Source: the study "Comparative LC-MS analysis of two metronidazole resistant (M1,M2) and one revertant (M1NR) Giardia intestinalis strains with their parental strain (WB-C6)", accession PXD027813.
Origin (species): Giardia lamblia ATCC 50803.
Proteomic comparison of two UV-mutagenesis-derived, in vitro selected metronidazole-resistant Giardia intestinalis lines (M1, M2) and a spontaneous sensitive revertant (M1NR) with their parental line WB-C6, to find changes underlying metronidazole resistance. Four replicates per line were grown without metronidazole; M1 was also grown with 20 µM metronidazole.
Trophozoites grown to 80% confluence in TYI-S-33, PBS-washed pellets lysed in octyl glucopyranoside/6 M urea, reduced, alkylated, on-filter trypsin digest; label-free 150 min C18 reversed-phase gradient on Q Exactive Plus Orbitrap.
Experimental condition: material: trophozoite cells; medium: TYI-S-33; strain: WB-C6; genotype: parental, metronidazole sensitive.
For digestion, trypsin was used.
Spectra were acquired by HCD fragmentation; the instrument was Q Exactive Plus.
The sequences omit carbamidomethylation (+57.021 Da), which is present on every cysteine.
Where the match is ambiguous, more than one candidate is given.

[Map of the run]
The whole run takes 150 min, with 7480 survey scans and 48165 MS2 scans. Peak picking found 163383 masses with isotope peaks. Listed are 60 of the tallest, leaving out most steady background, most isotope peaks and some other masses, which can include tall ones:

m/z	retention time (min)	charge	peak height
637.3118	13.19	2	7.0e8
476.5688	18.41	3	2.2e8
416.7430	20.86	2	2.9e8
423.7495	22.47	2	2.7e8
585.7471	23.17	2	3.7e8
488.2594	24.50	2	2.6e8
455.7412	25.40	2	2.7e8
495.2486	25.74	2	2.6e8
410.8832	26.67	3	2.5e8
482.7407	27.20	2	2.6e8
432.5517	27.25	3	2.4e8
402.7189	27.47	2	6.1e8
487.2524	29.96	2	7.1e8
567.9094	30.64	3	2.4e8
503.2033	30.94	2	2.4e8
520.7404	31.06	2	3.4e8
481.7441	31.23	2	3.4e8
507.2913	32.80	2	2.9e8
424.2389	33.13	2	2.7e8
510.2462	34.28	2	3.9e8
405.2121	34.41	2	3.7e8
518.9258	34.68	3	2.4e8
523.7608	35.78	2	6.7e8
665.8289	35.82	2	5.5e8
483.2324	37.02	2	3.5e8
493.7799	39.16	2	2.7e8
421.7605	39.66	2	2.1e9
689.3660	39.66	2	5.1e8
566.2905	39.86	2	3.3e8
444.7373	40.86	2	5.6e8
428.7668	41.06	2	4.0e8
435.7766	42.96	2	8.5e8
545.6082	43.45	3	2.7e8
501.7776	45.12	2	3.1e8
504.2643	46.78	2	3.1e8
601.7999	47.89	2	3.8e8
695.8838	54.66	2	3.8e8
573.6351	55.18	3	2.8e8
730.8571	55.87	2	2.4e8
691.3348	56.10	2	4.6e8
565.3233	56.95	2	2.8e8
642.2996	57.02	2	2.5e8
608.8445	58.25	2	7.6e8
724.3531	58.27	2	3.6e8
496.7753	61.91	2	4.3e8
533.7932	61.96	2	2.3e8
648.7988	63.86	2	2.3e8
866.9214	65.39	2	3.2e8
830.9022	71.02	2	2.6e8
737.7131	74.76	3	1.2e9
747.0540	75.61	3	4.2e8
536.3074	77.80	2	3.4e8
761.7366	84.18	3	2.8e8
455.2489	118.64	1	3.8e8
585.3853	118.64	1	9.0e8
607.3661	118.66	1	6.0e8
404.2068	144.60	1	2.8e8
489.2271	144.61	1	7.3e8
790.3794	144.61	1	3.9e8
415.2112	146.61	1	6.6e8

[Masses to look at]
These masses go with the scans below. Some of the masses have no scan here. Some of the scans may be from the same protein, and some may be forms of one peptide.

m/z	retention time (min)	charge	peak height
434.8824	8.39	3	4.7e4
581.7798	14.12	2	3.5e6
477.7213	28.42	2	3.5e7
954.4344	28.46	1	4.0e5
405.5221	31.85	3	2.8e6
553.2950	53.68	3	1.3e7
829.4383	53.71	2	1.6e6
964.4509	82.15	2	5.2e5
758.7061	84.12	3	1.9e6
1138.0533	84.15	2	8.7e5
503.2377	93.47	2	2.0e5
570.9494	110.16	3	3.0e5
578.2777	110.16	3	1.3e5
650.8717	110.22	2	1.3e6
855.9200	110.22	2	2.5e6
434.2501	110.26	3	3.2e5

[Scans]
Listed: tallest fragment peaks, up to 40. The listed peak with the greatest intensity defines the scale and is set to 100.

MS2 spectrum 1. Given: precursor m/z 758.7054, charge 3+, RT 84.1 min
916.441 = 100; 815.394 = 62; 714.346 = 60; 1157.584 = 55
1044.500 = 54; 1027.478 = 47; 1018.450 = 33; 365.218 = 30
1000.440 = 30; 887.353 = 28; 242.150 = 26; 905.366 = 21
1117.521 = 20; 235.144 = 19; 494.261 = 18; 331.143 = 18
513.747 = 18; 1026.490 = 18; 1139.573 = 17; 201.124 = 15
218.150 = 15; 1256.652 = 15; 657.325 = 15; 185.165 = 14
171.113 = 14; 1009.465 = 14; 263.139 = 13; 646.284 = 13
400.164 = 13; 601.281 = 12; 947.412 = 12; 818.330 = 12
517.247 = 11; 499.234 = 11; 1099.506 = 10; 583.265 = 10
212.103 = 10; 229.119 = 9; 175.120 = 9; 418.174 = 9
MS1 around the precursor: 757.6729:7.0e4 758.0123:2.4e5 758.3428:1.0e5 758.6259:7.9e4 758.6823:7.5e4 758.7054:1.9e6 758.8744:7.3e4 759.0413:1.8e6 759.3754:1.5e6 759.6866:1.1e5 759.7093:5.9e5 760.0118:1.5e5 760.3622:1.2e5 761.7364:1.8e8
What it could be:
1. VACSVEGDSLVIQTTGYEFAK	very strong, 99%
What each peak is: b2+ at 171.11, y2-NH3+ at 201.12, y2+ at 218.15, int. VE at 229.12, int. IQ at 242.15, b3+ at 331.14, y3+ at 365.22, b4-H2O+ at 400.16, b4+ at 418.17, y4+ at 494.26, b5-H2O+ at 499.23, y9-H2O++ at 513.75, b5+ at 517.25, b6+ at 646.28, y5+ at 657.33, y6+ at 714.35, y7+ at 815.39, b8+ at 818.33, b9-H2O+ at 887.35, b9+ at 905.37, y8+ at 916.44, b10-H2O+ at 1000.44, b10+ at 1018.45, y9-H2O+ at 1026.49, y9-NH3+ at 1027.48, y9+ at 1044.50, b11-H2O+ at 1099.51, b11+ at 1117.52, y10-H2O+ at 1139.57, y10+ at 1157.58, y11+ at 1256.65

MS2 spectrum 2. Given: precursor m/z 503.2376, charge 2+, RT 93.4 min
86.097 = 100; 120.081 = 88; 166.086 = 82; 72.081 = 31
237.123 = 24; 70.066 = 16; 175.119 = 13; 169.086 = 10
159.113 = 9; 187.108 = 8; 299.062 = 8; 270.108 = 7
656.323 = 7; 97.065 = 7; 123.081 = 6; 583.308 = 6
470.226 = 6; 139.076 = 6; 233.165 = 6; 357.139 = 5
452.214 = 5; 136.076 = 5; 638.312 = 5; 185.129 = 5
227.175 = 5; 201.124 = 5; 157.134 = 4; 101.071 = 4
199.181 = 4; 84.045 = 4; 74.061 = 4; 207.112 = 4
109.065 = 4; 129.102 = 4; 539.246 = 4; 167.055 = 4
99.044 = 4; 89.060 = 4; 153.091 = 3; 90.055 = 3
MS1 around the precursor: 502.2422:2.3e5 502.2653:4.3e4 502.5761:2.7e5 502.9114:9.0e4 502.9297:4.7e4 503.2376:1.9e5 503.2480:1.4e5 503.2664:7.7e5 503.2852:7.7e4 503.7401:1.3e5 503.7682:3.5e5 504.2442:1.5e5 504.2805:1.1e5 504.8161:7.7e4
What it could be: unidentified

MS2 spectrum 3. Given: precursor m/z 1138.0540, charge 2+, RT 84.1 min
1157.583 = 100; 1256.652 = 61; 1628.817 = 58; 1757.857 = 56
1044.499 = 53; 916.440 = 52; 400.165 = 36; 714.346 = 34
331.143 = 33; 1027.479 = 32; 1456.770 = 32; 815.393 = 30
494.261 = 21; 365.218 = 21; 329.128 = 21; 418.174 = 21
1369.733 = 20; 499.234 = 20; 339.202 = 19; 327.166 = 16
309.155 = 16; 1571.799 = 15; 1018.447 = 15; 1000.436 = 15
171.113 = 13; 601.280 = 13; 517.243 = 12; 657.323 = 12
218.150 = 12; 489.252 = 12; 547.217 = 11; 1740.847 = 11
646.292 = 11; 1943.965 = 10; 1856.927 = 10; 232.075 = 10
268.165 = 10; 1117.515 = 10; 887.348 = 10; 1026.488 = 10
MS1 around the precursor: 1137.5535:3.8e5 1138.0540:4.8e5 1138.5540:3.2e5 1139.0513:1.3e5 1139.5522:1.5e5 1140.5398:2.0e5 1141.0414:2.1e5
What it could be:
1. VACSVEGDSLVIQTTGYEFAK isolated at M+1	very strong, 99%
What each peak is: b2+ at 171.11, y2+ at 218.15, int. AC at 232.08, b3+ at 331.14, y3+ at 365.22, b4-H2O+ at 400.17, b4+ at 418.17, a5+ at 489.25, y4+ at 494.26, b5-H2O+ at 499.23, b5+ at 517.24, b6+ at 646.29, y5+ at 657.32, y6+ at 714.35, y7+ at 815.39, b9-H2O+ at 887.35, y8+ at 916.44, b10-H2O+ at 1000.44, b10+ at 1018.45, y9-H2O+ at 1026.49, y9-NH3+ at 1027.48, y9+ at 1044.50, b11+ at 1117.52, y10+ at 1157.58, y11+ at 1256.65, y12+ at 1369.73, y13+ at 1456.77, y14+ at 1571.80, y15+ at 1628.82, y16+ at 1757.86, y17+ at 1856.93, y18+ at 1943.97

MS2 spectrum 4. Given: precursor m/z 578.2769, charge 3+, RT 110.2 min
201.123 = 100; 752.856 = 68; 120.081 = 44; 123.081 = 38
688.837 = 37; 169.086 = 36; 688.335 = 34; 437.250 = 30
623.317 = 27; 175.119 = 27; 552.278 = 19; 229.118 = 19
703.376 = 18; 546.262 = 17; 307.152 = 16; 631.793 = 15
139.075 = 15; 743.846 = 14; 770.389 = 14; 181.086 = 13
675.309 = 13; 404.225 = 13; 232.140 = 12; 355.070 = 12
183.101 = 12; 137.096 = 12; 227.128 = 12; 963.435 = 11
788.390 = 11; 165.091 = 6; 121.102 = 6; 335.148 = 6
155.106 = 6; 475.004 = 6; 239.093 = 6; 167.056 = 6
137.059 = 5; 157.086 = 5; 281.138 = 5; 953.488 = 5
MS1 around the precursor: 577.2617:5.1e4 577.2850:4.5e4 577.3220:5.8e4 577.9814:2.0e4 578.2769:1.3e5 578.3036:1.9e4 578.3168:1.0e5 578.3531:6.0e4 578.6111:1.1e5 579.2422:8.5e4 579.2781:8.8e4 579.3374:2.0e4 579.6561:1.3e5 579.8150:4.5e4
What it could be:
1. DLELNLNEFADYVR and a sodium ion in place of a proton (+21.982 Da), position not fixed by the fragments	strong, 90%
What each peak is: imm. F at 120.08, y1+ at 175.12, a2+ at 201.12, b2+ at 229.12, y3+ at 437.25, y4+ at 552.28, y5+ at 623.32, y10++ at 631.79, y11++ at 688.34, y11++ isotope at 688.84, y12-H2O++ at 743.85, y12++ at 752.86, y6+ at 770.39, b8+ at 963.44

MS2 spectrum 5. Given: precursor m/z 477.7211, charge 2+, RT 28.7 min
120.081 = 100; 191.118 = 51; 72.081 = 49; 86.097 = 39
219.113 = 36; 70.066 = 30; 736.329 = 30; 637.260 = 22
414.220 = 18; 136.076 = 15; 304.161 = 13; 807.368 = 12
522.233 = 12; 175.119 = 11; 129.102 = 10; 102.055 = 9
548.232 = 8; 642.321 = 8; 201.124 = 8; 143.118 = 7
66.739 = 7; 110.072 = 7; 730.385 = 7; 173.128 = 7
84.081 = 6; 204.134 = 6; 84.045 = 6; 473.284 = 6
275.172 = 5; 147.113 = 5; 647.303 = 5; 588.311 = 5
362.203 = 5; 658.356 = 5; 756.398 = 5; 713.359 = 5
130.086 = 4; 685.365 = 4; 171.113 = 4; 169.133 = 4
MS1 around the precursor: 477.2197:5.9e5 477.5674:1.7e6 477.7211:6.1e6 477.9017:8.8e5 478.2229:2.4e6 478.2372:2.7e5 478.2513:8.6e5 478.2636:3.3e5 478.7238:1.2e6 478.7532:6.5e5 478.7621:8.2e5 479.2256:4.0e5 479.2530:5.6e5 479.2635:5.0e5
What it could be:
1. FAVDCSAGK	very strong, 99%
What each peak is: imm. V at 72.08, imm. K-NH3 at 84.08, imm. F at 120.08, y1-H2O+ at 129.10, y1-NH3+ at 130.09, int. AV-CO at 143.12, y1+ at 147.11, int. AV at 171.11, a2+ at 191.12, y2+ at 204.13, b2+ at 219.11, y3+ at 275.17, y4+ at 362.20, y5+ at 522.23, y6+ at 637.26, y7+ at 736.33, y8+ at 807.37

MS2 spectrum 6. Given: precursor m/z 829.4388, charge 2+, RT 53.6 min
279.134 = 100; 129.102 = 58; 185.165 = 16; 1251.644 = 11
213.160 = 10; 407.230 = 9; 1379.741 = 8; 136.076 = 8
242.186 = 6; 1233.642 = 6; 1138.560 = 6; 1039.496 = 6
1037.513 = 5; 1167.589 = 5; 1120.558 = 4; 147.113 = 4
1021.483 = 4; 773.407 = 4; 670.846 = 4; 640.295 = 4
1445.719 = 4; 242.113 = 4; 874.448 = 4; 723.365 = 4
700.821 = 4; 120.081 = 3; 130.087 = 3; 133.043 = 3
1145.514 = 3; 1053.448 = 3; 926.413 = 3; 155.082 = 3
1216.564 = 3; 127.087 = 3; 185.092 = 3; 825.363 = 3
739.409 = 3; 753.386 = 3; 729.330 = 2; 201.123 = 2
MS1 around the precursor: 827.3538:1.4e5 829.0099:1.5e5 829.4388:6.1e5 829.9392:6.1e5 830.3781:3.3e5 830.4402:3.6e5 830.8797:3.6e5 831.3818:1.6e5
What it could be:
1. VLSTDKETYTLKPY	very strong, 99%
What each peak is: imm. Y at 136.08, a2+ at 185.17, int. LS at 201.12, b2+ at 213.16, int. LK at 242.19, y2+ at 279.13, y3+ at 407.23, y11-H2O++ at 670.85, y12++ at 723.37, b7+ at 773.41, b8+ at 874.45, b9+ at 1037.51, b10-H2O+ at 1120.56, b10+ at 1138.56, b11-H2O+ at 1233.64, b11+ at 1251.64, b12+ at 1379.74, y12+ at 1445.72

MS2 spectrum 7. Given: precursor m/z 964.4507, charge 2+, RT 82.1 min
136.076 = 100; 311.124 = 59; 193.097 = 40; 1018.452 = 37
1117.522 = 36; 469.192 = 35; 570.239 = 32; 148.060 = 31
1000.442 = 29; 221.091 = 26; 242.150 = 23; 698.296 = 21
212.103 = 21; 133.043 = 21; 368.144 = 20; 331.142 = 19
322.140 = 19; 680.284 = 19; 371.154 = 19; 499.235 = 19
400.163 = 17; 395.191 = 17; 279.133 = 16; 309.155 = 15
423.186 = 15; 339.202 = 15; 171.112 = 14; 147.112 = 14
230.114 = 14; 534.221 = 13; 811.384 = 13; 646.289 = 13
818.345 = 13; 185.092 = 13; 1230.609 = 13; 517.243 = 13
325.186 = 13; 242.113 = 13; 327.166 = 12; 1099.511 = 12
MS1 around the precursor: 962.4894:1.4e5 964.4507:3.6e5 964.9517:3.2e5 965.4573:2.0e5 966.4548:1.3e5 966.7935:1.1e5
Compared with scan 1, the neutral mass is about 346.21 Da lighter. The peaks in common include that scan's b2+, b3+, b5+, b6+, b8+, b10+ and b11+. Shifted by that mass: scan 1's y5+ to 311.12 (y2+ here), y6+ to 368.14 (y3+ here), y7+ to 469.19 (y4+ here), y8+ to 570.24 (y5+ here), y9+ to 698.30 (y6+ here).
What it could be:
1. VACSVEGDSLVIQTTGYE	very strong, 99%
What each peak is: imm. C(cam) at 133.04, imm. Y at 136.08, y1+ at 148.06, b2+ at 171.11, int. GY-CO at 193.10, int. QT-H2O at 212.10, int. GY at 221.09, int. QT at 230.11, int. IQ at 242.15, y2+ at 311.12, int. TGY at 322.14, b3+ at 331.14, y3+ at 368.14, b4-H2O+ at 400.16, int. TTGY at 423.19, y4+ at 469.19, b5-H2O+ at 499.24, b5+ at 517.24, y5+ at 570.24, b6+ at 646.29, y6-H2O+ at 680.28, y6+ at 698.30, y7+ at 811.38, b8+ at 818.35, b10-H2O+ at 1000.44, b10+ at 1018.45, b11-H2O+ at 1099.51, b11+ at 1117.52, b12+ at 1230.61

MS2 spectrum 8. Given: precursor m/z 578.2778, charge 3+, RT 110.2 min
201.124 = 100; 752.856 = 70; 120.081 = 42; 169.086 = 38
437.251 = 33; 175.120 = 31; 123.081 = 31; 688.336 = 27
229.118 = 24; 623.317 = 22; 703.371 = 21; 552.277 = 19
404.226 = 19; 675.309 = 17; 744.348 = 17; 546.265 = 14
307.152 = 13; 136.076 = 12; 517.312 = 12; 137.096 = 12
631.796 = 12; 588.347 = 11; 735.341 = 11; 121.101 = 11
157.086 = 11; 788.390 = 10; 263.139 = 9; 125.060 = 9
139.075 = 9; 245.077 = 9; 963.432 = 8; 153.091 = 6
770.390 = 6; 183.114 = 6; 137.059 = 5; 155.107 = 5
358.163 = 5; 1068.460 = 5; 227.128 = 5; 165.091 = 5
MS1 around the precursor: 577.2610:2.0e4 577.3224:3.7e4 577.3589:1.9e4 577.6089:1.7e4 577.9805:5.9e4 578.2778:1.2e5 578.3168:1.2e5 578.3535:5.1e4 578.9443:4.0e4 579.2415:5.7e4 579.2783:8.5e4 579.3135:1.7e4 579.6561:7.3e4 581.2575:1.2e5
Same precursor as scan 4 and at about the same time. Shared peaks include that scan's y1+, y3+, y4+, y5+, y6+, y10++, y11++ and y12++.
What it could be:
1. DLELNLNEFADYVR with a sodium ion in place of a proton (+21.982 Da) (unlocalised)	strong, 90%
What each peak is: imm. F at 120.08, imm. Y at 136.08, y1+ at 175.12, a2+ at 201.12, b2+ at 229.12, int. YV at 263.14, b3+ at 358.16, y3+ at 437.25, y4+ at 552.28, y5+ at 623.32, y10++ at 631.80, y11++ at 688.34, y12-NH3++ at 744.35, y12++ at 752.86, y6+ at 770.39, b8+ at 963.43

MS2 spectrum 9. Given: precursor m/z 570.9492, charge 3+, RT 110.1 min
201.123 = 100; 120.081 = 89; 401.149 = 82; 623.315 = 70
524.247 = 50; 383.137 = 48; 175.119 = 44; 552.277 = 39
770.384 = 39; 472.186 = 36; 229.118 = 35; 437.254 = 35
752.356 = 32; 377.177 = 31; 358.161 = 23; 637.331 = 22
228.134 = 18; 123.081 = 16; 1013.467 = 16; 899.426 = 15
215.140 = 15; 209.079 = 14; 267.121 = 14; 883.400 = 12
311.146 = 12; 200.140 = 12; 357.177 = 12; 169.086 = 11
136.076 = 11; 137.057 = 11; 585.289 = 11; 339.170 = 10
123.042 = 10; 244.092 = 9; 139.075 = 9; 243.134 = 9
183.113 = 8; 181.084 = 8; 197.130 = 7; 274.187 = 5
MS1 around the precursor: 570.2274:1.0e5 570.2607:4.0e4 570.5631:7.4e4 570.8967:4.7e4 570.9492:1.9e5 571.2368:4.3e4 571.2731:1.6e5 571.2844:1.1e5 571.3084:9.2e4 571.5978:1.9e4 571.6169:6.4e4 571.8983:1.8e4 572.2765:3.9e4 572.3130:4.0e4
Against scan 4, this peptide measures about 21.98 Da lighter. Shared peaks include scan 4's b2+, y1+, y3+, y4+, y5+ and y6+.
What it could be:
1. DLELNLNEFADYVR	very strong, 99%
What each peak is: imm. F at 120.08, imm. Y at 136.08, y1+ at 175.12, int. LN-CO at 200.14, a2+ at 201.12, int. LE-CO at 215.14, int. LN at 228.13, b2+ at 229.12, int. LE at 243.13, int. NE at 244.09, y2+ at 274.19, int. ELN at 357.18, b3+ at 358.16, y3+ at 437.25, y4+ at 552.28, b5+ at 585.29, y5+ at 623.32, y6+ at 770.38, y7+ at 899.43, y8+ at 1013.47

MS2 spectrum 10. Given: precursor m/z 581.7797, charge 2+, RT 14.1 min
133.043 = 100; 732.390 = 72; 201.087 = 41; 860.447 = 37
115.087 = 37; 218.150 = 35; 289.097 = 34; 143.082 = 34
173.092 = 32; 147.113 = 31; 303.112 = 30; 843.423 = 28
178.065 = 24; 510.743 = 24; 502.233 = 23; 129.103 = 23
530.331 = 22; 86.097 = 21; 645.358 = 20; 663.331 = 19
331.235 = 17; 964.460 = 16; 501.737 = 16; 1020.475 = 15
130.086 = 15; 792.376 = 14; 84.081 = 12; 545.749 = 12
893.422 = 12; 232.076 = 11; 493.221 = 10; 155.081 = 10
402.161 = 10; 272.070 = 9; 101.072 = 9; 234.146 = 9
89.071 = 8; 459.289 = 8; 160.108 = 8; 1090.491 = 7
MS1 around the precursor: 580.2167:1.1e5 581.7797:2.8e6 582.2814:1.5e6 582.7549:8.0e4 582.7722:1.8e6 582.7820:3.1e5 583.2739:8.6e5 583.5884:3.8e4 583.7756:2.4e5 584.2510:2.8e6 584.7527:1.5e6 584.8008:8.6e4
What it could be:
1. AACQSDAQIAK	very strong, 99%
What each peak is: imm. K-NH3 at 84.08, imm. L/I at 86.10, imm. Q at 101.07, a2+ at 115.09, y1-H2O+ at 129.10, y1-NH3+ at 130.09, imm. C(cam) at 133.04, b2+ at 143.08, y1+ at 147.11, y2+ at 218.15, int. AC at 232.08, int. CQ at 289.10, b3+ at 303.11, y3+ at 331.24, int. QSDA at 402.16, y4+ at 459.29, y9-H2O++ at 501.74, y9-NH3++ at 502.23, y9++ at 510.74, y5+ at 530.33, y6+ at 645.36, y7+ at 732.39, y8-NH3+ at 843.42, y8+ at 860.45, y9+ at 1020.48

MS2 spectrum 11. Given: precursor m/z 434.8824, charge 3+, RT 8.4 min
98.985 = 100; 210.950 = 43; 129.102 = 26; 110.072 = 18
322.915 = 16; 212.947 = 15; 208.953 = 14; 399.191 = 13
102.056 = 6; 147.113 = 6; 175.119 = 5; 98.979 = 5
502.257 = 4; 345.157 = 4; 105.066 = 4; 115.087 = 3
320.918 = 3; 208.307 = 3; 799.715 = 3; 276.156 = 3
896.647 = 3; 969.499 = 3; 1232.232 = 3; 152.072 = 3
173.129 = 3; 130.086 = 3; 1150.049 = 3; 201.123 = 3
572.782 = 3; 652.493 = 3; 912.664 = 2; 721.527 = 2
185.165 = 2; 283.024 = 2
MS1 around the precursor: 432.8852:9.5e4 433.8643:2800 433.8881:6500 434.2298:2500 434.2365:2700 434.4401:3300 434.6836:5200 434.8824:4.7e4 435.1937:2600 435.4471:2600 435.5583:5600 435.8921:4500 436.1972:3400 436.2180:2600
What it could be: unknown

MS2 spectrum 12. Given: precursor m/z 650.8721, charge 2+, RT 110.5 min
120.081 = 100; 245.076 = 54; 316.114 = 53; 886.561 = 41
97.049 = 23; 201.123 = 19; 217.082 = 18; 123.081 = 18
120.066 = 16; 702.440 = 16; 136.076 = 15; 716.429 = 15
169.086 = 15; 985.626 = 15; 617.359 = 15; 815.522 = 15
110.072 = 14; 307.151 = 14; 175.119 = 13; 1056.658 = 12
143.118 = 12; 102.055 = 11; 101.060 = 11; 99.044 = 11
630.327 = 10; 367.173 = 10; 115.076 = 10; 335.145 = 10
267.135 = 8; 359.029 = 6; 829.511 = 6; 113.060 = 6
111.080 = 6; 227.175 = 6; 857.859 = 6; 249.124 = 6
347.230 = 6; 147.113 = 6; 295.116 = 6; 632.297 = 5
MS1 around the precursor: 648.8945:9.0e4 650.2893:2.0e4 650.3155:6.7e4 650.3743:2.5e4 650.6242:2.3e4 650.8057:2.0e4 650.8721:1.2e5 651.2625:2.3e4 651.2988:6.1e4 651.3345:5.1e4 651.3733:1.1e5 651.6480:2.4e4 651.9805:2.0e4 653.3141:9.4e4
What it could be:
1. DEAVALLLESLK	very strong, 99%
What each peak is: imm. E at 102.06, y1+ at 147.11, a2+ at 217.08, b2+ at 245.08, b3+ at 316.11, y3+ at 347.23, y6+ at 702.44, y7+ at 815.52, y8+ at 886.56, y9+ at 985.63, y10+ at 1056.66

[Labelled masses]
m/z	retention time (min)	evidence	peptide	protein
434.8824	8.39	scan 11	not assigned	-
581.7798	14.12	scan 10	AACQSDAQIAK	VSP (A8BP21)
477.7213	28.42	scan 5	FAVDCSAGK	Large ribosomal subunit protein eL22 (A0ABF7PHE8)
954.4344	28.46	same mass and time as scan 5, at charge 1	FAVDCSAGK	Large ribosomal subunit protein eL22 (A0ABF7PHE8)
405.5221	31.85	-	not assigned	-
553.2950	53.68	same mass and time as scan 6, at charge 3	VLSTDKETYTLKPY	Large ribosomal subunit protein eL22 (A0ABF7PHE8)
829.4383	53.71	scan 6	VLSTDKETYTLKPY	Large ribosomal subunit protein eL22 (A0ABF7PHE8)
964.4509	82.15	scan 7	VACSVEGDSLVIQTTGYE	Large ribosomal subunit protein eL22 (A0ABF7PHE8)
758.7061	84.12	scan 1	VACSVEGDSLVIQTTGYEFAK	Large ribosomal subunit protein eL22 (A0ABF7PHE8)
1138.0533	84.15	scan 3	VACSVEGDSLVIQTTGYEFAK isolated at M+1	Large ribosomal subunit protein eL22 (A0ABF7PHE8)
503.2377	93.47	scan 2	not assigned	-
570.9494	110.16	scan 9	DLELNLNEFADYVR	Large ribosomal subunit protein eL22 (A0ABF7PHE8)
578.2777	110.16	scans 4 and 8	DLELNLNEFADYVR and a sodium ion in place of a proton (+21.982 Da), position not fixed by the fragments	Large ribosomal subunit protein eL22 (A0ABF7PHE8)
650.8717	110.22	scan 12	DEAVALLLESLK	Proteasome subunit beta (A8BII2)
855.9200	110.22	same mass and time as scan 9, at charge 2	DLELNLNEFADYVR	Large ribosomal subunit protein eL22 (A0ABF7PHE8)
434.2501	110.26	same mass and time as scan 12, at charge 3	DEAVALLLESLK	Proteasome subunit beta (A8BII2)

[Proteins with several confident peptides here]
- Scans 1, 3, 4, 5, 6, 7, 8 and 9: 5 peptides of Large ribosomal subunit protein eL22 (GL50803_16044, A0ABF7PHE8). These scans cover residues 65-87, 103-123 and 144-157 of its 171 residues.